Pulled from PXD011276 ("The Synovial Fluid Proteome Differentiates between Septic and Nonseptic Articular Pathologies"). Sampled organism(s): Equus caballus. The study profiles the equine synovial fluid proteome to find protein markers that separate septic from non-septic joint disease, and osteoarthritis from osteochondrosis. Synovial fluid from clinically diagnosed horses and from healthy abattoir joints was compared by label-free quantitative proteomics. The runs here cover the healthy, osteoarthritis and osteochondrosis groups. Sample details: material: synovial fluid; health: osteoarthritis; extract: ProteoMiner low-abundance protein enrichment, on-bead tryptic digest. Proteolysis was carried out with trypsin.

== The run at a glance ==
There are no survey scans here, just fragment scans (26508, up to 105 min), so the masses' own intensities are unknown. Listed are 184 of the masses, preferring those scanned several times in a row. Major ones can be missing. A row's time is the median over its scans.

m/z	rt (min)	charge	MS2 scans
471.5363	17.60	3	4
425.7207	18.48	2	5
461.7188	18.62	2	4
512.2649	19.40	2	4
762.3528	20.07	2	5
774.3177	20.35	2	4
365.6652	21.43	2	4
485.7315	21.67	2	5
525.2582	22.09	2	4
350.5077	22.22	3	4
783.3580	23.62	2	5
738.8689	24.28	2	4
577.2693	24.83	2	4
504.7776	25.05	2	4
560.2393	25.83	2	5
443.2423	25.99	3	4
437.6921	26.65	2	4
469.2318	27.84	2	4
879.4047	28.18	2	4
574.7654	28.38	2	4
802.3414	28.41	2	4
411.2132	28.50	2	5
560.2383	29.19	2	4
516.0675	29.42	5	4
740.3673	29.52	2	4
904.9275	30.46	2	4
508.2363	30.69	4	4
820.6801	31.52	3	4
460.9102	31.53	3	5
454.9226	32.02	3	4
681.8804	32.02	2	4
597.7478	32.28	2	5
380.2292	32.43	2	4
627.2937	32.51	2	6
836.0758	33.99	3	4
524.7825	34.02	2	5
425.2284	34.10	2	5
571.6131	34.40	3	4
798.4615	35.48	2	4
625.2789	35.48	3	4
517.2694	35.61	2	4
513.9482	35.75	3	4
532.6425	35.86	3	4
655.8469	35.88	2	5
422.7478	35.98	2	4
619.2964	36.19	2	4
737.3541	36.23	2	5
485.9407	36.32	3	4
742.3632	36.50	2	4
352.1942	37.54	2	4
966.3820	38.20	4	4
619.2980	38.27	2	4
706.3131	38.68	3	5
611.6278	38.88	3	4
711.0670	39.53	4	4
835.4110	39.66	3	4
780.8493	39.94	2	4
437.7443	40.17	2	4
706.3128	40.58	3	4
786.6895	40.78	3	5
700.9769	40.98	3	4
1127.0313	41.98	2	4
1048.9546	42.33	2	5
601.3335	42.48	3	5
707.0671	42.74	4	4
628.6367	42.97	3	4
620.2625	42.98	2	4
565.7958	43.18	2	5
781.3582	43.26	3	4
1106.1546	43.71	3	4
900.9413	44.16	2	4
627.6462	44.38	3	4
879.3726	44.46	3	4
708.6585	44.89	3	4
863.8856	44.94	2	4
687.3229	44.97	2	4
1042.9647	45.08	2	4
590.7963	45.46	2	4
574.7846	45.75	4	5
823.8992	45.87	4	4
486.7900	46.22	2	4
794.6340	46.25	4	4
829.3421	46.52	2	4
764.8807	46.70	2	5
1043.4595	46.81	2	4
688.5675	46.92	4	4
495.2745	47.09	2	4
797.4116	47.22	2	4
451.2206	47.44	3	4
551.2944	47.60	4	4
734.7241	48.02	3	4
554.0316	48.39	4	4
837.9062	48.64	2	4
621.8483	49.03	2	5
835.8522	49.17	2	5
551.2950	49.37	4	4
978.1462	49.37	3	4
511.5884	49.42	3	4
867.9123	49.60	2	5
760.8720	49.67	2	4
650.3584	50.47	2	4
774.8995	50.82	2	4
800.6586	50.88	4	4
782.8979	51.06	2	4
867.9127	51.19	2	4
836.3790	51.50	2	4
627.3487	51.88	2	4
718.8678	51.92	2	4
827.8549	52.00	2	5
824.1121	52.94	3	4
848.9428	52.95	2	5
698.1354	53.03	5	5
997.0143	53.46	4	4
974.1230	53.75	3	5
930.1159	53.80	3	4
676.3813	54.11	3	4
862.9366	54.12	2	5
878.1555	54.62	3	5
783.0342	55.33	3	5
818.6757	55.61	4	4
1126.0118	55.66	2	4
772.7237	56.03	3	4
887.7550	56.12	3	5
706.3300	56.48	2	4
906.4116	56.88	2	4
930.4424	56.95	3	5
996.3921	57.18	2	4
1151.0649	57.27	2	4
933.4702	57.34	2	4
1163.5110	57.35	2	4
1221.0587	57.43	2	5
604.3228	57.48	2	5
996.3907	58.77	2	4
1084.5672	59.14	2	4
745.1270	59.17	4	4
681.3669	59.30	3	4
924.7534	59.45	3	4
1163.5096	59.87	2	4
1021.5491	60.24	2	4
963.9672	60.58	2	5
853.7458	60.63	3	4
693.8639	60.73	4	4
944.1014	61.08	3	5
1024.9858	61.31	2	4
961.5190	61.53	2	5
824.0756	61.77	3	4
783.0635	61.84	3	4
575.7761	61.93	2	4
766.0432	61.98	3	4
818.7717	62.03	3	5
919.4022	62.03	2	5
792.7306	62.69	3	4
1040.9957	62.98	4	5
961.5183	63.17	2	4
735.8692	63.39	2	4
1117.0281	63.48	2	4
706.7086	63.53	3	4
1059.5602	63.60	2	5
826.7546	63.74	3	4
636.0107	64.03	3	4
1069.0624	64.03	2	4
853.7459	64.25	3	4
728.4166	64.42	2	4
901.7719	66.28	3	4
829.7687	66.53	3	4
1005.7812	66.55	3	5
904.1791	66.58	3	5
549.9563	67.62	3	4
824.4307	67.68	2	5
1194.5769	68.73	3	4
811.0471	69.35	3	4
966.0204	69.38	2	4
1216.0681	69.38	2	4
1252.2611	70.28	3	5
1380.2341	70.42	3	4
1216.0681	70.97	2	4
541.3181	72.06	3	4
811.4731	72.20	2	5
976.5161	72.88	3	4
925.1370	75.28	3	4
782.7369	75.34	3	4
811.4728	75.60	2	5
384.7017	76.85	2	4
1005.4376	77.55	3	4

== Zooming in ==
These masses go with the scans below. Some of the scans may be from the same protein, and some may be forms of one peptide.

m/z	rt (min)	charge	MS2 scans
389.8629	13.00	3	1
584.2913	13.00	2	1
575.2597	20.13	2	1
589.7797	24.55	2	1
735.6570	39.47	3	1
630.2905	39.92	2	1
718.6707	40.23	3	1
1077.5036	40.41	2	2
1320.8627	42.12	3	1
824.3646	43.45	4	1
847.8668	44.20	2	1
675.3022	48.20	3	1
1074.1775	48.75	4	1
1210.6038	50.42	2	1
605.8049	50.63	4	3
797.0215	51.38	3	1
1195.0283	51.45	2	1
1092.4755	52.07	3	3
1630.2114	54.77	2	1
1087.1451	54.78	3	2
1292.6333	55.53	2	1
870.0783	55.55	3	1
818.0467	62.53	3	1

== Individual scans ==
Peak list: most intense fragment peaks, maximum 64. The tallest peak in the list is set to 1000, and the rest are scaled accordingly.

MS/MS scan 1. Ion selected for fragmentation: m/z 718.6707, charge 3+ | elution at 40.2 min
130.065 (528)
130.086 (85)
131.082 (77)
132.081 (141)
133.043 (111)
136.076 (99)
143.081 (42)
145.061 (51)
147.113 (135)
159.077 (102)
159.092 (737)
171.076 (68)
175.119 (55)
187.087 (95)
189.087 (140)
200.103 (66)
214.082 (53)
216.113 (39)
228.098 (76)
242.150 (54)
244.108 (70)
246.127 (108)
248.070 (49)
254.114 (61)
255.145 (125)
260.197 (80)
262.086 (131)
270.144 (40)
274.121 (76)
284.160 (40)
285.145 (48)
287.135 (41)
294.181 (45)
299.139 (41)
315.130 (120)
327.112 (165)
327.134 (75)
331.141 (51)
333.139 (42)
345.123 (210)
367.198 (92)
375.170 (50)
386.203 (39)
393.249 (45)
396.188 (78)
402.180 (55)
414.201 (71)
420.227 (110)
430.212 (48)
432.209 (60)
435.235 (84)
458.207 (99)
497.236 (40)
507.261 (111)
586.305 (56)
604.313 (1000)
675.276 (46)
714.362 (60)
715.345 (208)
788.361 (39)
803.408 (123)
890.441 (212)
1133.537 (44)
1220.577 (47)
Interpreted peaks: y_1+ +K = 147.11, y_2+ +I = 260.20, y_3+ +C[Carbamidomethyl] = 420.23, y_4+ +S = 507.26, y_5+ +P = 604.31, y_7+ +AQ = 803.41, y_8+ +S = 890.44, y_10+ +GW = 1133.54, y_11+ +S = 1220.58, b_2+ +TS = 189.09, b_4+ +GS = 333.14, b_5+ +V = 432.21, y_1-NH3+ = 130.09, y_5-H2O+ = 586.31, y_6-H2O+ = 714.36, y_6-NH3+ = 715.35, b_2-H2O+ = 171.08, b_3-H2O+ = 228.10, b_4-H2O+ = 315.13, b_5-H2O+ = 414.20, b_7-H2O+ = 675.28, b_8-H2O+ = 788.36, int(SA-CO) = 131.08, int(SG) = 145.06, int(SA) = 159.08, int(AQ) = 200.10, int(GW-CO) = 216.11, int(LQ) = 242.15, int(GW) = 244.11, int(C[Carbamidomethyl]L-CO) = 246.13, int(SC[Carbamidomethyl]) = 248.07, int(TC[Carbamidomethyl]) = 262.09, int(C[Carbamidomethyl]L) = 274.12, int(SAQ) = 287.14, int(PSC[Carbamidomethyl]-H2O) = 327.11, int(SGW) = 331.14, int(PSC[Carbamidomethyl]) = 345.12, int(TC[Carbamidomethyl]L) = 375.17, int(LQSG) = 386.20, int(C[Carbamidomethyl]LQ) = 402.18, int(PSC[Carbamidomethyl]I) = 458.21, imm C(cam) = 133.04, imm W = 159.09
Interpretation: TSGSVTC[Carbamidomethyl]LQSGWSAQPSC[Carbamidomethyl]IK - 0.99

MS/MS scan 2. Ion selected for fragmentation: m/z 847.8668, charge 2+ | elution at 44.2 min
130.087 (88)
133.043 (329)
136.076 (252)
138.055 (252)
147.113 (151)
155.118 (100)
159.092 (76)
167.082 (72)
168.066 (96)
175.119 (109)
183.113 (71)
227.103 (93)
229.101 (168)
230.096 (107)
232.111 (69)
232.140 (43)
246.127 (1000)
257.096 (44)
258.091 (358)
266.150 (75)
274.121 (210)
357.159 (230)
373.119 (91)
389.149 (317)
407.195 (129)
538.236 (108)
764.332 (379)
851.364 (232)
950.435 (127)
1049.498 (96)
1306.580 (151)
Interpreted peaks: y_1+ +K = 147.11, y_3+ +ME = 407.20, y_4+ +M = 538.24, y_6+ +PE = 764.33, y_7+ +S = 851.36, y_8+ +V = 950.44, y_9+ +V = 1049.50, y_11+ +PC[Carbamidomethyl] = 1306.58, b_2+ +C[Carbamidomethyl]L = 274.12, b_3+ +D = 389.15, y_1-NH3+ = 130.09, a_1+ = 133.04, a_2+ = 246.13, int(PE) = 227.10, int(PC[Carbamidomethyl]-CO) = 230.10, int(PC[Carbamidomethyl]) = 258.09, int(PC[Carbamidomethyl]V) = 357.16, int(DPC[Carbamidomethyl]) = 373.12
Interpretation: C[Carbamidomethyl]LDPC[Carbamidomethyl]VVSPEMMEK - 0.99

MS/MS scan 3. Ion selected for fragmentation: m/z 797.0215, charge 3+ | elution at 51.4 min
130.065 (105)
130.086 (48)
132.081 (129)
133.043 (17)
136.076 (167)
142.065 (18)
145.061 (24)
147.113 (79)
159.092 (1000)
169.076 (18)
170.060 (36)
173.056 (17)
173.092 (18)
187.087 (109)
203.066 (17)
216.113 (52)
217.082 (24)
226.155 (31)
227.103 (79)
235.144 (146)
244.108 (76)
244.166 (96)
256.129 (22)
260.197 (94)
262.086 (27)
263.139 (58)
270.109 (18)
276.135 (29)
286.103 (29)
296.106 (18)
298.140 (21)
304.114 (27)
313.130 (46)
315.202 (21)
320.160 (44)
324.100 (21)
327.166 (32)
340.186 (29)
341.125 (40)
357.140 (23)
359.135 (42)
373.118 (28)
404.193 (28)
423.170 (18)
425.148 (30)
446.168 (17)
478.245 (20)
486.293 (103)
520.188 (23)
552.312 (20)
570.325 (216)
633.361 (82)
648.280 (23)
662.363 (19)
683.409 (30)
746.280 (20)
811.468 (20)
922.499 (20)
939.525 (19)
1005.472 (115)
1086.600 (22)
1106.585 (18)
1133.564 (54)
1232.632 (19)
Interpreted peaks: y_1+ +K = 147.11, y_2+ +I = 260.20, y_4+ +PE = 486.29, y_5+ +F = 633.36, y_8+ +PC[Carbamidomethyl]D = 1005.47, y_9+ +K = 1133.56, y_10+ +V = 1232.63, b_2+ +DG = 173.06, b_3+ +W = 359.14, b_4+ +S = 446.17, y_1-NH3+ = 130.09, b_3-H2O+ = 341.13, a_2+ = 145.06, int(TA) = 173.09, int(SD) = 203.07, int(GW-CO) = 216.11, int(DT) = 217.08, int(KP) = 226.16, int(PE) = 227.10, int(YV-CO) = 235.14, int(GW) = 244.11, int(TC[Carbamidomethyl]) = 262.09, int(YV) = 263.14, int(SDT-H2O) = 286.10, int(C[Carbamidomethyl]Y-CO) = 296.11, int(SDT) = 304.11, int(C[Carbamidomethyl]Y) = 324.10, int(PEI) = 340.19, int(PC[Carbamidomethyl]D) = 373.12, int(C[Carbamidomethyl]YV) = 423.17, int(TC[Carbamidomethyl]Y) = 425.15, int(PC[Carbamidomethyl]DF) = 520.19, int(PC[Carbamidomethyl]DFPE) = 746.28, imm C(cam) = 133.04, imm Y = 136.08, imm W = 159.09
Interpretation: DGWSDTATC[Carbamidomethyl]YVKPC[Carbamidomethyl]DFPEIK - 0.99

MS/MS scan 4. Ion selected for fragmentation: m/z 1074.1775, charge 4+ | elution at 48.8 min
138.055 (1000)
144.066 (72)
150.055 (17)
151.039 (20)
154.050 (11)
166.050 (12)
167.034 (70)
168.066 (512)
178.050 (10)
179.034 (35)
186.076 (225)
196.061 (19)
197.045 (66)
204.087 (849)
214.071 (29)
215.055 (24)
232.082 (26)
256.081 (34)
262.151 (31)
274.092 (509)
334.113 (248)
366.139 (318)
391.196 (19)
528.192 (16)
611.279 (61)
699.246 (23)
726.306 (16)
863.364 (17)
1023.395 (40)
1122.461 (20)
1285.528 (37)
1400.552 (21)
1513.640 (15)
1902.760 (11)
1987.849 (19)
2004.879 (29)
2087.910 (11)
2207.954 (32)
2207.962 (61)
Interpreted peaks: y_2+ +SR = 262.15, y_5+ +GYE = 611.28, y_6+ +D = 726.31, y_7+ +H = 863.36, y_8+ +C[Carbamidomethyl] = 1023.40, y_9+ +V = 1122.46, y_10+ +Y = 1285.53, y_11+ +D = 1400.55, y_12+ +L = 1513.64, b_3+ +LNY = 391.20, ox HexNAc fragment = 138.06, ox HexNAc fragment = 144.07, ox HexNAc-2H2O = 168.07, ox HexNAc-H2O = 186.08, ox HexNAc = 204.09, ox NeuAc-H2O = 274.09, ox HexHexNAc = 366.14, ox Hex2HexNAc = 528.19, Y0+ = 2004.88, Y1+ = 2207.95
Interpretation: LNYTLDYVC[Carbamidomethyl]HDGYESR plus an N-glycan near 2288 Da; its composition is open, taking the precursor as the M+1 isotope peak - 0.90

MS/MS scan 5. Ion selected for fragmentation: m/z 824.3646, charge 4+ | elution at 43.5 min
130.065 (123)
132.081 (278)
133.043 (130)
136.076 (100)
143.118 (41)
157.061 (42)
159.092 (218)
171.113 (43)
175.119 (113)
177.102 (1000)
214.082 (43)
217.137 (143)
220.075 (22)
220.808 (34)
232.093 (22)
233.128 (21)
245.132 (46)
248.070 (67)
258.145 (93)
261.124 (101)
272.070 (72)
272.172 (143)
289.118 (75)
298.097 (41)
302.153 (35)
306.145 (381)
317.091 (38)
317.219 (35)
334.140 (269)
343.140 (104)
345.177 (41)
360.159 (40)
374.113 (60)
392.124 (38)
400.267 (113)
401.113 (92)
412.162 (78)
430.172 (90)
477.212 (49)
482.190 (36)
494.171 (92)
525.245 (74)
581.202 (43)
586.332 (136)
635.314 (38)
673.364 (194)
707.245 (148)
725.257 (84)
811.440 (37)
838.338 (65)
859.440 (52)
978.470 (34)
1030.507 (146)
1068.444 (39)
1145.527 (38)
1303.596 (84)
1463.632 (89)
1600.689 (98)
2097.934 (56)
Interpreted peaks: y_1+ +R = 175.12, y_2+ +P = 272.17, y_3+ +K = 400.27, y_5+ +GE = 586.33, y_6+ +S = 673.36, y_7+ +W = 859.44, y_9+ +GN = 1030.51, y_10+ +D = 1145.53, y_12+ +SA = 1303.60, y_13+ +C[Carbamidomethyl] = 1463.63, y_14+ +H = 1600.69, y_19+ = 2097.93, b_2+ +[Carbamidomethyl]-FE = 334.14, b_3+ +C[Carbamidomethyl] = 494.17, b_4+ +S = 581.20, b_6+ +SG = 725.26, b_7+ +L = 838.34, b_6-H2O+ = 707.25, a_1+ = 177.10, a_2+ = 306.15, int(GL-CO) = 143.12, int(GL) = 171.11, int(SSG-H2O) = 214.08, int(LM-CO) = 217.14, int(C[Carbamidomethyl]S-CO) = 220.08, int(SSG) = 232.09, int(LM) = 245.13, int(C[Carbamidomethyl]S) = 248.07, int(EK) = 258.15, int(HC[Carbamidomethyl]) = 298.10, int(GLM) = 302.15, int(SSGL) = 345.18, int(MLD) = 360.16, int(C[Carbamidomethyl]SSG) = 392.12, imm C(cam) = 133.04, imm W = 159.09
Interpretation: [Carbamidomethyl]-FEC[Carbamidomethyl]SSGLMLDGPTEIHC[Carbamidomethyl]SADGNWSGEKPR - 0.75

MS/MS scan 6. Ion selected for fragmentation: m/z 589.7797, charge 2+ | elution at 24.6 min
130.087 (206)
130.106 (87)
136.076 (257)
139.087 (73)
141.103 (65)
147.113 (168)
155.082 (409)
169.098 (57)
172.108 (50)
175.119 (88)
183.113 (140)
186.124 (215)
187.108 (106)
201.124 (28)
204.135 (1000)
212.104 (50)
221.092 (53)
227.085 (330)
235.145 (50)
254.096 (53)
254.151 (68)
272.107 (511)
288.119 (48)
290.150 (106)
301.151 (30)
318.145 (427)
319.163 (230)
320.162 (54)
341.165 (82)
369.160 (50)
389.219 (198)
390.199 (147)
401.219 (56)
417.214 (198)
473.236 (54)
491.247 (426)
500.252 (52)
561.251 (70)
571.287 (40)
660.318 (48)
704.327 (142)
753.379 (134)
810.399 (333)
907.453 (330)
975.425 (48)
Interpreted peaks: y_1+ +K = 147.11, y_2+ +G = 204.14, y_3+ +D = 319.16, y_4+ +A = 390.20, y_5+ +T = 491.25, y_7+ +YV = 753.38, y_8+ +G = 810.40, y_9+ +P = 907.45, b_2+ +C[Pyro-carbamidomethyl]K = 272.11, b_3+ +P = 369.16, b_9+ = 975.43, y_1-NH3+ = 130.09, y_2-H2O+ = 186.12, y_2-NH3+ = 187.11, y_3-H2O+ = 301.15, y_5-H2O+ = 473.24, b_2-H2O+ = 254.10, a_3+ = 341.17, int(PG) = 155.08, int(VT-H2O) = 183.11, int(VT) = 201.12, int(GY) = 221.09, int(TAD) = 288.12, int(PGY) = 318.15, int(GYV) = 320.16, int(PGYV) = 417.21, imm Y = 136.08
Interpretation: C[Pyro-carbamidomethyl]KPGYVTADGK - 0.75

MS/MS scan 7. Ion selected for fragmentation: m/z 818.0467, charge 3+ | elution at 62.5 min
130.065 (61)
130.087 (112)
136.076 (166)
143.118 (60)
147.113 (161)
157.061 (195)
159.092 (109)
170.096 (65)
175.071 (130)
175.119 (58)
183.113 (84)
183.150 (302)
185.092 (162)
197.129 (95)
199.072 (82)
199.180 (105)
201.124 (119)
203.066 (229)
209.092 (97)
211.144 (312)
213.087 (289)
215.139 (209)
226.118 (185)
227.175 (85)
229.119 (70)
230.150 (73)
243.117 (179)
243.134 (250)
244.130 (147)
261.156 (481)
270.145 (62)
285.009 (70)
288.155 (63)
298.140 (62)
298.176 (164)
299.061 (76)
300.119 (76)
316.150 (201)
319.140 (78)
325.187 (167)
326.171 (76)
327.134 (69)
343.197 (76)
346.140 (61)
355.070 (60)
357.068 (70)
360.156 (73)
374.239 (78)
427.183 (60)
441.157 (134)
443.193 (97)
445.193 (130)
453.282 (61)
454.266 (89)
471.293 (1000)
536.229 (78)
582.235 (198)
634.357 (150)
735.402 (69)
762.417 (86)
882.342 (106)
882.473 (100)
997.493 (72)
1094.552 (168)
Interpreted peaks: y_1+ +K = 147.11, y_2+ +N = 261.16, y_3+ +L = 374.24, y_4+ +P = 471.29, y_5+ +Y = 634.36, y_6+ +T = 735.40, y_7+ +F = 882.47, y_8+ +D = 997.49, y_9+ +P = 1094.55, b_2+ +SD = 203.07, b_3+ +I = 316.15, b_5+ +E[Cation:Al]I = 582.24, b_8+ +ENG = 882.34, y_1-NH3+ = 130.09, y_2-NH3+ = 244.13, y_4-H2O+ = 453.28, y_4-NH3+ = 454.27, b_3-H2O+ = 298.14, a_2+ = 175.07, a_3+ = 288.16, int(IS-H2O) = 183.11, int(PL-CO) = 183.15, int(PD-CO) = 185.09, int(IS) = 201.12, int(PL) = 211.14, int(PD) = 213.09, int(IE-CO) = 215.14, int(DI) = 229.12, int(IE) = 243.13, int(NGF) = 319.14, int(PLN) = 325.19, int(PDF) = 360.16, imm Y = 136.08
Interpretation: SDIEIENGFISEPDFTYPLNK, carrying an aluminium ion in place of three protons (+23.958 Da) at an undetermined site - 0.90

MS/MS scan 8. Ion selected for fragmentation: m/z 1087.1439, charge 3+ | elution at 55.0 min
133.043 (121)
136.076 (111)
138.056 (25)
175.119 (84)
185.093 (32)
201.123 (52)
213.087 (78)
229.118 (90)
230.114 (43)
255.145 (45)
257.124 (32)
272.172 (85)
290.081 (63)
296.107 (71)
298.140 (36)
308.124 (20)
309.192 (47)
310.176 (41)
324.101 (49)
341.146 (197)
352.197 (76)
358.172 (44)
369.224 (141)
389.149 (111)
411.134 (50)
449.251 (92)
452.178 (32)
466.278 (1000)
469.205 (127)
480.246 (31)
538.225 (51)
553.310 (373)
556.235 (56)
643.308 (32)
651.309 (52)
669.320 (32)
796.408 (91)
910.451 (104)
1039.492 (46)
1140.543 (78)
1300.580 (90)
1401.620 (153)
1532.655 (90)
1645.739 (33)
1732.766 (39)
Interpreted peaks: y_1+ +R = 175.12, y_2+ +P = 272.17, y_3+ +P = 369.22, y_4+ +P = 466.28, y_5+ +S = 553.31, y_7+ +GW = 796.41, y_8+ +N = 910.45, y_9+ +E = 1039.49, y_10+ +T = 1140.54, y_11+ +C[Carbamidomethyl] = 1300.58, y_12+ +T = 1401.62, y_13+ +M = 1532.66, y_14+ +L = 1645.74, y_15+ +S = 1732.77, b_2+ +VE = 229.12, b_3+ +C[Carbamidomethyl] = 389.15, y_2-NH3+ = 255.15, y_3-NH3+ = 352.20, y_4-NH3+ = 449.25, a_2+ = 201.12, int(SP) = 185.09, int(PD) = 213.09, int(QQ) = 257.12, int(EC[Carbamidomethyl]) = 290.08, int(C[Carbamidomethyl]Y-CO) = 296.11, int(YSG) = 308.12, int(C[Carbamidomethyl]Y) = 324.10, int(PDQ) = 341.15, int(C[Carbamidomethyl]YS) = 411.13, int(PDQQ) = 469.21, int(PDQQS) = 556.24, int(PDQQSL) = 669.32, imm C(cam) = 133.04, imm Y = 136.08
Interpretation: VEC[Carbamidomethyl]YSGYSLPDQQSLMTC[Carbamidomethyl]TENGWSPPPR - 0.99

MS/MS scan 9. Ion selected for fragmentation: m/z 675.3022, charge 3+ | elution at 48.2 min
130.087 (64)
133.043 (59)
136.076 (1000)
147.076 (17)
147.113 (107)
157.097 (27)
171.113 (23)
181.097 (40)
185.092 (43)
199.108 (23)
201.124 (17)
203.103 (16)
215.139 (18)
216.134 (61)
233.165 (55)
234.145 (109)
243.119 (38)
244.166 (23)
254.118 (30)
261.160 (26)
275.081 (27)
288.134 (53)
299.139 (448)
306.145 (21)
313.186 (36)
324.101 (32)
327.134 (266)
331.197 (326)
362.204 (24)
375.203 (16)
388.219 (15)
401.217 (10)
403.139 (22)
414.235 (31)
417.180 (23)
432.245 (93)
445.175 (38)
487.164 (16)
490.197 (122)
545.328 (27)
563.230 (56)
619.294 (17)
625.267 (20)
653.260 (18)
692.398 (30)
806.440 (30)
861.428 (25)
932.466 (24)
Interpreted peaks: y_1+ +K = 147.11, y_2+ +S = 234.15, y_3+ +P = 331.20, y_4+ +T = 432.25, y_5+ +L = 545.33, y_6+ +F = 692.40, y_7+ +N = 806.44, b_2+ +YY = 327.13, b_3+ +Y = 490.20, b_4+ +Y = 653.26, y_1-NH3+ = 130.09, y_2-H2O+ = 216.13, y_3-H2O+ = 313.19, y_3-H2O++ = 157.10, y_4-H2O+ = 414.24, a_2+ = 299.14, a_4+ = 625.27, int(TP-CO) = 171.11, int(TP-H2O) = 181.10, int(PS) = 185.09, int(TP) = 199.11, int(LT) = 215.14, int(FL-CO) = 233.17, int(FL) = 261.16, int(C[Carbamidomethyl]N) = 275.08, int(YC[Carbamidomethyl]) = 324.10, int(NFL) = 375.20, int(C[Carbamidomethyl]NQ) = 403.14, int(YYC[Carbamidomethyl]) = 487.16, imm C(cam) = 133.04, imm Y = 136.08
Interpretation: YYYYYC[Carbamidomethyl]NQNFLTPSK - 0.99

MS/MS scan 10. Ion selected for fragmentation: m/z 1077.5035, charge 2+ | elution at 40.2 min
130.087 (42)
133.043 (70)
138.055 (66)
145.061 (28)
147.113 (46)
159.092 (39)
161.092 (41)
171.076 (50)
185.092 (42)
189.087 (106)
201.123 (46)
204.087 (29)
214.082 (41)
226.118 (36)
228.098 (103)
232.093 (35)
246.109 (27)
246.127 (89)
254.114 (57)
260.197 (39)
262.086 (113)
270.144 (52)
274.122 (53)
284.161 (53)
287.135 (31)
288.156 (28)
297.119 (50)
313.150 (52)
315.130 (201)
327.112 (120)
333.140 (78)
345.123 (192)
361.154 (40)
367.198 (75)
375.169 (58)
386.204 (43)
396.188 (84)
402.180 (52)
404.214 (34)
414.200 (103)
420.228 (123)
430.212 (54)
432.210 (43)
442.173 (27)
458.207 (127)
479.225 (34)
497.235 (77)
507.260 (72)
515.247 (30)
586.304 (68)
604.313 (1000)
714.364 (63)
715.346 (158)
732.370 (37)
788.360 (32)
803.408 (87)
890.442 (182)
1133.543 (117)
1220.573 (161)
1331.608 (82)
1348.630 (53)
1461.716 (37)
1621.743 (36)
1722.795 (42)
Same neutral mass as scan 1, in a different charge state and at about the same time. The peaks in common include that scan's y_2+, y_3+, y_4+, y_5+, y_7+, y_8+, y_10+ and y_11+.
Interpreted peaks: y_1+ +K = 147.11, y_2+ +I = 260.20, y_3+ +C[Carbamidomethyl] = 420.23, y_4+ +S = 507.26, y_5+ +P = 604.31, y_6+ +Q = 732.37, y_7+ +A = 803.41, y_8+ +S = 890.44, y_10+ +GW = 1133.54, y_11+ +S = 1220.57, y_12+ +Q = 1348.63, y_13+ +L = 1461.72, y_14+ +C[Carbamidomethyl] = 1621.74, y_15+ +T = 1722.80, b_2+ +TS = 189.09, b_3+ +G = 246.11, b_4+ +S = 333.14, b_5+ +V = 432.21, y_1-NH3+ = 130.09, y_5-H2O+ = 586.30, y_6-H2O+ = 714.36, y_6-NH3+ = 715.35, y_12-NH3+ = 1331.61, b_2-H2O+ = 171.08, b_3-H2O+ = 228.10, b_4-H2O+ = 315.13, b_5-H2O+ = 414.20, b_6-H2O+ = 515.25, b_8-H2O+ = 788.36, a_2+ = 161.09, a_5+ = 404.21, int(SG) = 145.06, int(PS) = 185.09, int(VT) = 201.12, int(SGS-H2O) = 214.08, int(QP) = 226.12, int(SGS) = 232.09, int(C[Carbamidomethyl]L-CO) = 246.13, int(TC[Carbamidomethyl]) = 262.09, int(SVT-H2O) = 270.14, int(C[Carbamidomethyl]L) = 274.12, int(SAQ) = 287.14, int(SVT) = 288.16, int(QPS) = 313.15, int(PSC[Carbamidomethyl]-H2O) = 327.11, int(PSC[Carbamidomethyl]) = 345.12, int(VTC[Carbamidomethyl]) = 361.15, int(TC[Carbamidomethyl]L) = 375.17, int(LQSG) = 386.20, int(C[Carbamidomethyl]LQ) = 402.18, int(PSC[Carbamidomethyl]I) = 458.21, imm C(cam) = 133.04, imm W = 159.09
Interpretation: TSGSVTC[Carbamidomethyl]LQSGWSAQPSC[Carbamidomethyl]IK - 0.99

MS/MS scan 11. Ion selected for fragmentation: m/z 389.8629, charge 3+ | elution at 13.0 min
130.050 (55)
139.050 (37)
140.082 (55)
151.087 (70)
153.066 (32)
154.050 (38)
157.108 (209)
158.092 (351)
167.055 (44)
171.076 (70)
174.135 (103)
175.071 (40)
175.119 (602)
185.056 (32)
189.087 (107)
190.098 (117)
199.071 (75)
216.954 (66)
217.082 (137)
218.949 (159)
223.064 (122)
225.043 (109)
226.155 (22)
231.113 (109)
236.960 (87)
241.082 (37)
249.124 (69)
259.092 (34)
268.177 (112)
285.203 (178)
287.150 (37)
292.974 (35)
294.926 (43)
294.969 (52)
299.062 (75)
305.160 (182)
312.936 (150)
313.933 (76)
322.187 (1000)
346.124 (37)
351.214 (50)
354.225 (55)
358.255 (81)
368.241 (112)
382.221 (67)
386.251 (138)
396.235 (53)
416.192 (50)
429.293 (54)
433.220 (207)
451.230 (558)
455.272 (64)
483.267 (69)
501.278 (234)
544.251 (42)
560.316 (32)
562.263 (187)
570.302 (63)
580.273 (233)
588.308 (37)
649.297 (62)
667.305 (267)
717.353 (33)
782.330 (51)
Interpreted peaks: y_1+ +R = 175.12, y_2+ +F = 322.19, y_3+ +E = 451.23, y_4+ +E = 580.27, y_5+ +S = 667.31, y_6+ +D = 782.33, b_2+ +RK = 285.20, b_3+ +T = 386.25, b_4+ +D = 501.28, b_5+ +S = 588.31, b_6+ +E = 717.35, y_1-H2O+ = 157.11, y_1-NH3+ = 158.09, y_2-NH3+ = 305.16, y_3-H2O+ = 433.22, y_4-H2O+ = 562.26, y_5-H2O+ = 649.30, b_2-NH3+ = 268.18, b_3-H2O+ = 368.24, b_4-H2O+ = 483.27, b_5-H2O+ = 570.30, a_3+ = 358.26, a_5+ = 560.32, int(TD-CO) = 189.09, int(TD-H2O) = 199.07, int(TD) = 217.08, int(EE-H2O) = 241.08, int(EE) = 259.09, int(SEE) = 346.12
Interpretation: RKTDSEEFR - 0.99

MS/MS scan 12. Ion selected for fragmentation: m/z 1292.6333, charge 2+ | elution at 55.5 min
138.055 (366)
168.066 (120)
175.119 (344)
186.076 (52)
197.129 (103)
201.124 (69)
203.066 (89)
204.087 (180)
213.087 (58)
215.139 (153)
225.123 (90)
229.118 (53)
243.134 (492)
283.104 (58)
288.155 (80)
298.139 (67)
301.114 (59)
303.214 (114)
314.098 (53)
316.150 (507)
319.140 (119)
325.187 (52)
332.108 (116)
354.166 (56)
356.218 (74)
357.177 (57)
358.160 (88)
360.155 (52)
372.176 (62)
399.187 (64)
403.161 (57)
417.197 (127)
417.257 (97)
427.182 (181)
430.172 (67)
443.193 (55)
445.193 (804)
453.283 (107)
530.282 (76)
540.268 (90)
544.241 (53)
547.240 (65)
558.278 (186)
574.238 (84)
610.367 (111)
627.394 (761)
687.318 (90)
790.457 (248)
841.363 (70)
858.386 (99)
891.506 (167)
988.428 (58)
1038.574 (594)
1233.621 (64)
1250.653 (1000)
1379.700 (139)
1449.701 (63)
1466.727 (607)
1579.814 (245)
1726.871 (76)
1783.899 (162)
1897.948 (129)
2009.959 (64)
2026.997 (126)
Interpreted peaks: y_1+ +R = 175.12, y_2+ +K = 303.21, y_3+ +N = 417.26, y_5+ +PL = 627.39, y_6+ +Y = 790.46, y_7+ +T = 891.51, y_8+ +F = 1038.57, y_10+ +PD = 1250.65, y_11+ +E = 1379.70, y_12+ +S = 1466.73, y_13+ +I = 1579.81, y_14+ +F = 1726.87, y_15+ +G = 1783.90, y_16+ +N = 1897.95, y_17+ +E = 2027.00, b_2+ +SD = 203.07, b_3+ +I = 316.15, b_4+ +E = 445.19, b_5+ +I = 558.28, b_6+ +E = 687.32, b_8+ +NG = 858.39, y_5-NH3+ = 610.37, y_10-NH3+ = 1233.62, y_12-NH3+ = 1449.70, y_17-NH3+ = 2009.96, b_3-H2O+ = 298.14, b_4-H2O+ = 427.18, b_5-H2O+ = 540.27, b_8-NH3+ = 841.36, b_9-NH3+ = 988.43, a_3+ = 288.16, a_4+ = 417.20, a_5+ = 530.28, int(IS) = 201.12, int(PD) = 213.09, int(IE-CO) = 215.14, int(IE-H2O) = 225.12, int(DI) = 229.12, int(IE) = 243.13, int(ENG-H2O) = 283.10, int(ENG) = 301.11, int(NGF) = 319.14, int(PLN) = 325.19, int(EIE-H2O) = 354.17, int(IEI) = 356.22, int(IEN) = 357.18, int(DIE) = 358.16, int(PDF) = 360.16, int(EIE) = 372.18, int(PLNK) = 453.28
Interpretation: SDIEIENGFISEPDFTYPLNKR - 0.99

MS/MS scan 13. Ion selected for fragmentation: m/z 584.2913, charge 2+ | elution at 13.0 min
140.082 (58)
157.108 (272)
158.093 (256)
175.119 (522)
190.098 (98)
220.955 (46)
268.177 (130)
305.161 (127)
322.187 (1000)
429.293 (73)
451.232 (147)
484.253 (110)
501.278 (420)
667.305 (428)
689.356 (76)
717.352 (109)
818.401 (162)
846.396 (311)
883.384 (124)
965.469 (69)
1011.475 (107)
Same neutral mass as scan 11, in a different charge state and at about the same time. The peaks in common include that scan's b_4+, b_6+, y_1+, y_2+, y_3+ and y_5+.
Interpreted peaks: y_1+ +R = 175.12, y_2+ +F = 322.19, y_3+ +E = 451.23, y_5+ +SE = 667.31, y_7+ +TD = 883.38, y_8+ +K = 1011.48, b_4+ = 501.28, b_6+ +SE = 717.35, b_7+ +E = 846.40, y_1-H2O+ = 157.11, y_1-NH3+ = 158.09, y_2-NH3+ = 305.16, b_2-NH3+ = 268.18, b_4-NH3+ = 484.25, a_6+ = 689.36, a_7+ = 818.40
Interpretation: RKTDSEEFR - 0.99

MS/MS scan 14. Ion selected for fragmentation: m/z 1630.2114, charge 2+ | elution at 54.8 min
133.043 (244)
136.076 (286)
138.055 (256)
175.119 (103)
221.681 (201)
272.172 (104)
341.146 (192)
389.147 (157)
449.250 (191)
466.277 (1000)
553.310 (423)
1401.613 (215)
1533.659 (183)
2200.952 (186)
The same neutral mass as scan 8, in a different charge state and at about the same time. Shared peaks include scan 8's b_3+, y_1+, y_2+, y_4+, y_5+ and y_12+.
Interpreted peaks: y_1+ +R = 175.12, y_2+ +P = 272.17, y_4+ +PP = 466.28, y_5+ +S = 553.31, y_12+ = 1401.61, b_3+ +VEC[Carbamidomethyl] = 389.15, y_4-NH3+ = 449.25, int(PDQ) = 341.15, imm C(cam) = 133.04, imm Y = 136.08
Interpretation: VEC[Carbamidomethyl]YSGYSLPDQQSLMTC[Carbamidomethyl]TENGWSPPPR - 0.90

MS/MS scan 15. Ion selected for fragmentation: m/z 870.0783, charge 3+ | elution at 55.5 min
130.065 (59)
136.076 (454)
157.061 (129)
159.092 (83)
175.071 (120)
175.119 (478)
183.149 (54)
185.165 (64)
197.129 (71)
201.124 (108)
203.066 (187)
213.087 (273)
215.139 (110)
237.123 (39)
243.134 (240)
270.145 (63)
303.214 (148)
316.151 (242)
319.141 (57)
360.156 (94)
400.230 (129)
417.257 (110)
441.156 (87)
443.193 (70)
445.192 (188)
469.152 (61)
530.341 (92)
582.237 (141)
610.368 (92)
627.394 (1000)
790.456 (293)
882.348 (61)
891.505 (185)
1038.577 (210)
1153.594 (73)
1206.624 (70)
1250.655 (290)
Compared with scan 12, the neutral mass is about 23.96 Da heavier. Shared peaks include scan 12's y_1+, y_2+, y_3+, y_5+, y_6+, y_7+, y_8+ and y_10+. Moved by the same mass: scan 12's b_4+ to 469.15, b_5+ to 582.24, b_8+ to 882.35.
Interpreted peaks: y_1+ +R = 175.12, y_2+ +K = 303.21, y_3+ +N = 417.26, y_4+ +L = 530.34, y_5+ +P = 627.39, y_6+ +Y = 790.46, y_7+ +T = 891.51, y_8+ +F = 1038.58, y_9+ +D = 1153.59, y_10+ +P = 1250.66, b_2+ +SD = 203.07, b_3+ +I = 316.15, b_4+ +E[Cation:Al] = 469.15, b_5+ +I = 582.24, b_8+ +ENG = 882.35, y_3-NH3+ = 400.23, y_5-NH3+ = 610.37, a_2+ = 175.07, a_4+ = 441.16, int(IS) = 201.12, int(PD) = 213.09, int(IE-CO) = 215.14, int(IE) = 243.13, int(NGF) = 319.14, int(PDF) = 360.16, imm Y = 136.08
Interpretation: SDIEIENGFISEPDFTYPLNKR with an aluminium ion in place of three protons (+23.958 Da) (unlocalised) - 0.90

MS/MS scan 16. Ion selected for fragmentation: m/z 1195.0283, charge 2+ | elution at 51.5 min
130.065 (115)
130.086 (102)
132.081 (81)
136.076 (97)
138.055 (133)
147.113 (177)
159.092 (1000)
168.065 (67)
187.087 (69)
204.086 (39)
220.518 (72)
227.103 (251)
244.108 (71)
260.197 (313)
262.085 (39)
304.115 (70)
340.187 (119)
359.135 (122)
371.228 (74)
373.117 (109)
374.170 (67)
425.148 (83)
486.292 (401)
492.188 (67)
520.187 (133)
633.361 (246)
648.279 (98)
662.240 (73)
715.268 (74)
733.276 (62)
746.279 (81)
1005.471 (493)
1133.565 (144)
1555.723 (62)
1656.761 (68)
Same neutral mass as scan 3, in a different charge state and at about the same time. Shared peaks include that scan's b_3+, y_1+, y_2+, y_4+, y_5+, y_8+ and y_9+.
Interpreted peaks: y_1+ +K = 147.11, y_2+ +I = 260.20, y_4+ +PE = 486.29, y_5+ +F = 633.36, y_8+ +PC[Carbamidomethyl]D = 1005.47, y_9+ +K = 1133.57, y_12+ +C[Carbamidomethyl]YV = 1555.72, y_13+ +T = 1656.76, b_3+ +DGW = 359.14, b_6+ +SDT = 662.24, b_7+ +A = 733.28, y_1-NH3+ = 130.09, y_3-H2O+ = 371.23, b_7-H2O+ = 715.27, int(PE) = 227.10, int(GW) = 244.11, int(TC[Carbamidomethyl]) = 262.09, int(SDT) = 304.12, int(PEI) = 340.19, int(PC[Carbamidomethyl]D) = 373.12, int(FPE) = 374.17, int(TC[Carbamidomethyl]Y) = 425.15, int(PC[Carbamidomethyl]DF) = 520.19, int(PC[Carbamidomethyl]DFPE) = 746.28, imm Y = 136.08, imm W = 159.09
Interpretation: DGWSDTATC[Carbamidomethyl]YVKPC[Carbamidomethyl]DFPEIK - 0.99

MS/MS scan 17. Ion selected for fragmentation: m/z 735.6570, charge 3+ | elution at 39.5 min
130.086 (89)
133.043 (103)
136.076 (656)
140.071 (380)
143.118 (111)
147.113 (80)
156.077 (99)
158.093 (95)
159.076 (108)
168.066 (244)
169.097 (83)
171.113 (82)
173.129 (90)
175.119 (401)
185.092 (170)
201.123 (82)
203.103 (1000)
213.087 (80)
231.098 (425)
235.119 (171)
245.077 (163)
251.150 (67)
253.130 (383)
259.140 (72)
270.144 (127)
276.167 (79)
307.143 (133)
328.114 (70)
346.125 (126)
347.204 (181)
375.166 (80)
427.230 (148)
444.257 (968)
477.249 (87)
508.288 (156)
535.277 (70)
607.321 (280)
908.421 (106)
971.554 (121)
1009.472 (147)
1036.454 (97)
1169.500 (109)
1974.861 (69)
Interpreted peaks: y_1+ +R = 175.12, y_2+ +T = 276.17, y_3+ +A = 347.20, y_4+ +P = 444.26, y_5+ +Y = 607.32, y_8+ +N[Ammonia-loss]GF = 908.42, y_9+ +T = 1009.47, y_10+ +C[Carbamidomethyl] = 1169.50, y_16+ = 1974.86, b_2+ +TE = 231.10, b_3+ +D = 346.13, b_8+ = 1036.45, y_1-NH3+ = 158.09, y_2-NH3+ = 259.14, y_4-NH3+ = 427.23, b_2-H2O+ = 213.09, b_3-H2O+ = 328.11, a_2+ = 203.10, int(PA) = 169.10, int(ED) = 245.08, int(PAT) = 270.14, imm C(cam) = 133.04, imm Y = 136.08
Interpretation: TEDEIRYEC[Carbamidomethyl]TN[Ammonia-loss]GFYPATR - 0.70

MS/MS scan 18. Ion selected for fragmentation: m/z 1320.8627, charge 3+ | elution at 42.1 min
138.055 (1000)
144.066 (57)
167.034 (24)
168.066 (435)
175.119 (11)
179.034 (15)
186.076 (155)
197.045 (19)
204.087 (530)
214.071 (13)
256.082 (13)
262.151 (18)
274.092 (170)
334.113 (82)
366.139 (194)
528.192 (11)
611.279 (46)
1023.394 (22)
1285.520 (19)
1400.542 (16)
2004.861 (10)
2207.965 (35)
Interpreted peaks: y_1+ +R = 175.12, y_2+ +S = 262.15, y_5+ +GYE = 611.28, y_8+ +C[Carbamidomethyl]HD = 1023.39, y_10+ +YV = 1285.52, y_11+ +D = 1400.54, ox HexNAc fragment = 138.06, ox HexNAc fragment = 144.07, ox HexNAc-2H2O = 168.07, ox HexNAc-H2O = 186.08, ox HexNAc = 204.09, ox HexHexNAc = 366.14, ox Hex2HexNAc = 528.19, Y0+ = 2004.86, Y1+ = 2207.97
Interpretation: LNYTLDYVC[Carbamidomethyl]HDGYESR, glycosylated (about 1956 Da of glycan, composition uncertain) - 0.90

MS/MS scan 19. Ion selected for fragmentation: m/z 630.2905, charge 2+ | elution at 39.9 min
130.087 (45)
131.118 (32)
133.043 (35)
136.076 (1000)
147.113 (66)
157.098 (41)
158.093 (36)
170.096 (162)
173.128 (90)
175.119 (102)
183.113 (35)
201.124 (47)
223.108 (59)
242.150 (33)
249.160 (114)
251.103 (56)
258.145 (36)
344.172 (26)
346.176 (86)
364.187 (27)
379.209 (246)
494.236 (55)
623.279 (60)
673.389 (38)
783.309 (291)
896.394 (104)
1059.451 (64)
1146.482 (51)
Interpreted peaks: y_1+ +R = 175.12, y_3+ +GF = 379.21, y_4+ +D = 494.24, y_5+ +E = 623.28, y_6+ +C[Carbamidomethyl] = 783.31, y_7+ +I = 896.39, y_8+ +Y = 1059.45, y_9+ +S = 1146.48, b_2+ +LS = 201.12, b_3+ +Y = 364.19, y_1-NH3+ = 158.09, b_2-H2O+ = 183.11, b_3-H2O+ = 346.18, a_2+ = 173.13, int(SY-CO) = 223.11, int(SY) = 251.10, imm C(cam) = 133.04, imm Y = 136.08
Interpretation: LSYIC[Carbamidomethyl]EDGFR - 0.99

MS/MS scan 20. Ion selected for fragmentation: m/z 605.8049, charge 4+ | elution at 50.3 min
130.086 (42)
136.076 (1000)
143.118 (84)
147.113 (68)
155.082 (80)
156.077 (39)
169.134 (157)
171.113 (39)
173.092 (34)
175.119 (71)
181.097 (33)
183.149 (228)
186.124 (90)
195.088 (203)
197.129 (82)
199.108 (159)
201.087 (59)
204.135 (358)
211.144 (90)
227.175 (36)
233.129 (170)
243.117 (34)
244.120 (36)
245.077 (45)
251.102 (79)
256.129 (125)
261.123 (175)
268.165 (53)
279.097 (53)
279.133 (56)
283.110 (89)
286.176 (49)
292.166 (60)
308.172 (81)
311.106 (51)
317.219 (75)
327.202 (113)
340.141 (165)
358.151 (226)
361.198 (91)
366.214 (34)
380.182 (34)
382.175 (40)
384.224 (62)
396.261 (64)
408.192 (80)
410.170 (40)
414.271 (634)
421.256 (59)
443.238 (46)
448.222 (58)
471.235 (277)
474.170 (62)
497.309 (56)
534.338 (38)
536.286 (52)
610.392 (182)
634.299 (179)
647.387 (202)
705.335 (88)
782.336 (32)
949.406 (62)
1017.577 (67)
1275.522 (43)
Interpreted peaks: -
Interpretation: unknown

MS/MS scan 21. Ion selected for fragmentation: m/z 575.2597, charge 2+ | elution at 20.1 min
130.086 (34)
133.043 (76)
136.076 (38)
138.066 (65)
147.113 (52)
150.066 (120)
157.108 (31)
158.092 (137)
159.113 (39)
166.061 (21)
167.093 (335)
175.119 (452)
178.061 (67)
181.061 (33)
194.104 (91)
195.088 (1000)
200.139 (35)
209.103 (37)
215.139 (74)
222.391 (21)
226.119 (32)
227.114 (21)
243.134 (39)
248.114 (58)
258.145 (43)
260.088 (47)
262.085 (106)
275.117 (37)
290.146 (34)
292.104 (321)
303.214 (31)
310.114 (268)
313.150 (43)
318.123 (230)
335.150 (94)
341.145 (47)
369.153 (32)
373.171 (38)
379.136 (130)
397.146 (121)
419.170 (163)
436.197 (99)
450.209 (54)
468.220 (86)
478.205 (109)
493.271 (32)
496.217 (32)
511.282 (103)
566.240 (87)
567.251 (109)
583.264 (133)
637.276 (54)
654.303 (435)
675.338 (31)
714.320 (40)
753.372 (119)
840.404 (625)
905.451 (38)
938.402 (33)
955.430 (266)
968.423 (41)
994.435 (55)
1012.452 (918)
Interpreted peaks: y_1+ +R = 175.12, y_2+ +C[Carbamidomethyl] = 335.15, y_3+ +T = 436.20, y_4+ +F = 583.26, y_5+ +A = 654.30, y_6+ +V = 753.37, y_7+ +S = 840.40, y_8+ +D = 955.43, y_9+ +G = 1012.45, b_2+ +HG = 195.09, b_3+ +D = 310.11, b_4+ +S = 397.15, b_5+ +V = 496.22, b_6+ +A = 567.25, b_7+ +F = 714.32, y_1-H2O+ = 157.11, y_1-NH3+ = 158.09, y_2-NH3+ = 318.12, y_3-NH3+ = 419.17, y_4-NH3+ = 566.24, y_5-NH3+ = 637.28, y_8-NH3+ = 938.40, y_9-H2O+ = 994.44, b_3-H2O+ = 292.10, b_4-H2O+ = 379.14, b_5-H2O+ = 478.21, a_2+ = 167.09, a_4+ = 369.15, a_5+ = 468.22, int(SVA) = 258.15, int(GDS) = 260.09, int(TC[Carbamidomethyl]) = 262.09, int(DSVA) = 373.17, imm C(cam) = 133.04
Interpretation: HGDSVAFTC[Carbamidomethyl]R - 0.99

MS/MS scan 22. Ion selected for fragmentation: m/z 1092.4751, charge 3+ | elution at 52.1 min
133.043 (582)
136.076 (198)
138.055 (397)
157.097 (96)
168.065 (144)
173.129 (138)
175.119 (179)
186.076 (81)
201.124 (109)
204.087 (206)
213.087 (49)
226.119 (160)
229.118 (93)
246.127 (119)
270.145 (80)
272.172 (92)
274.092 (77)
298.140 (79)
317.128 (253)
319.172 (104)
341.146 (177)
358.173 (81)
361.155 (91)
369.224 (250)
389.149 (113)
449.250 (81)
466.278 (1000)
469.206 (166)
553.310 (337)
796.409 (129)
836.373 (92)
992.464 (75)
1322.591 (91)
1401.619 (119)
Against scan 8, this peptide measures about 15.99 Da heavier. Shared peaks include that scan's b_3+, y_1+, y_2+, y_3+, y_4+, y_5+, y_7+ and y_12+.
Interpreted peaks: y_1+ +R = 175.12, y_2+ +P = 272.17, y_3+ +P = 369.22, y_4+ +P = 466.28, y_5+ +S = 553.31, y_7+ +GW = 796.41, y_12+ = 1401.62, b_2+ +VE = 229.12, b_3+ +C[Carbamidomethyl] = 389.15, y_4-NH3+ = 449.25, a_2+ = 201.12, a_3+ = 361.16, int(PD) = 213.09, int(PDQ) = 341.15, int(PDQQ) = 469.21, imm C(cam) = 133.04, imm Y = 136.08
Interpretation: VEC[Carbamidomethyl]YSGYSLPDQQSLM[Oxidation]TC[Carbamidomethyl]TENGWSPPPR - 0.90

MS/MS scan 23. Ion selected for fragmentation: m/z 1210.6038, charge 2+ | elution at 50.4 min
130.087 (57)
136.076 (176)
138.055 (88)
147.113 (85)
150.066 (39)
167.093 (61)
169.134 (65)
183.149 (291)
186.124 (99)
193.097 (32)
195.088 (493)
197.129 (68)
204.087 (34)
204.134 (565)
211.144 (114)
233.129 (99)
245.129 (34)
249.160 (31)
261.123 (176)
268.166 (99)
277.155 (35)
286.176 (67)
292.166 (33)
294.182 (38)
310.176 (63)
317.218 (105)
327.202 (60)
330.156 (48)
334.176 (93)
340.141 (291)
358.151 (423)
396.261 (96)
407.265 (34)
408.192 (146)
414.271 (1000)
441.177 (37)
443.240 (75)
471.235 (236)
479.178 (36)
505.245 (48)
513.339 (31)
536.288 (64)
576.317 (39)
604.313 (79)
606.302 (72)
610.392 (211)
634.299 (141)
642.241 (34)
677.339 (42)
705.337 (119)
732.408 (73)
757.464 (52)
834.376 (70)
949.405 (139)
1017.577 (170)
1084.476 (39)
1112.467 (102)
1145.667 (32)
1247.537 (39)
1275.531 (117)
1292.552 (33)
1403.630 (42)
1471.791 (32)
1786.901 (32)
Interpreted peaks: -
Interpretation: none found

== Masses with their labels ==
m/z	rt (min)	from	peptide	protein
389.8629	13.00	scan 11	RKTDSEEFR	a variant or close relative of CFH
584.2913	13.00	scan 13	RKTDSEEFR	a variant or close relative of CFH
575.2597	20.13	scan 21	HGDSVAFTC[Carbamidomethyl]R	a variant or close relative of CFH
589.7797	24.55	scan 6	C[Pyro-carbamidomethyl]KPGYVTADGK (uncertain)	CFH, if the peptide is right
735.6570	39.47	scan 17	TEDEIRYEC[Carbamidomethyl]TN[Ammonia-loss]GFYPATR (uncertain)	CFH, if the peptide is right
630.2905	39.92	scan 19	LSYIC[Carbamidomethyl]EDGFR	a variant or close relative of CFH
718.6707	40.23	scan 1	TSGSVTC[Carbamidomethyl]LQSGWSAQPSC[Carbamidomethyl]IK	CFH
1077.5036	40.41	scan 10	TSGSVTC[Carbamidomethyl]LQSGWSAQPSC[Carbamidomethyl]IK	CFH
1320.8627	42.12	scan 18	LNYTLDYVC[Carbamidomethyl]HDGYESR, glycosylated (about 1956 Da of glycan, composition uncertain)	CFH
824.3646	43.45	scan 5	[Carbamidomethyl]-FEC[Carbamidomethyl]SSGLMLDGPTEIHC[Carbamidomethyl]SADGNWSGEKPR (uncertain)	CFH, if the peptide is right
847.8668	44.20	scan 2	C[Carbamidomethyl]LDPC[Carbamidomethyl]VVSPEMMEK	a variant or close relative of CFH
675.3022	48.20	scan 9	YYYYYC[Carbamidomethyl]NQNFLTPSK	CFH
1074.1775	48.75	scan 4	LNYTLDYVC[Carbamidomethyl]HDGYESR, glycosylated (about 2288 Da of glycan, composition uncertain), taking the precursor as the M+1 isotope peak	CFH
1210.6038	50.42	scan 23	no label	-
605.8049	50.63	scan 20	no label	-
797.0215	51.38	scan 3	DGWSDTATC[Carbamidomethyl]YVKPC[Carbamidomethyl]DFPEIK	a variant or close relative of CFH
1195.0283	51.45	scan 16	DGWSDTATC[Carbamidomethyl]YVKPC[Carbamidomethyl]DFPEIK	a variant or close relative of CFH
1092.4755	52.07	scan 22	VEC[Carbamidomethyl]YSGYSLPDQQSLM[Oxidation]TC[Carbamidomethyl]TENGWSPPPR	CFH
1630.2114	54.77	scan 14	VEC[Carbamidomethyl]YSGYSLPDQQSLMTC[Carbamidomethyl]TENGWSPPPR	CFH
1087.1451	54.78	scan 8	VEC[Carbamidomethyl]YSGYSLPDQQSLMTC[Carbamidomethyl]TENGWSPPPR	CFH
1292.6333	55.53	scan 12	SDIEIENGFISEPDFTYPLNKR	CFH
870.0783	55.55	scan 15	SDIEIENGFISEPDFTYPLNKR with an aluminium ion in place of three protons (+23.958 Da); the site is not settled	CFH
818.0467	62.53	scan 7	SDIEIENGFISEPDFTYPLNK, carrying an aluminium ion in place of three protons (+23.958 Da) at an undetermined site	CFH

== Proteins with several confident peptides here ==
- Scans 1, 2, 3, 4, 7, 8, 9, 10, 11, 12, 13, 14, 15, 16, 18, 19, 21 and 22: 11 peptides of Complement factor H (CFH, F7E3H8) or of its close relatives. Scans 5, 6 and 17 may belong here too.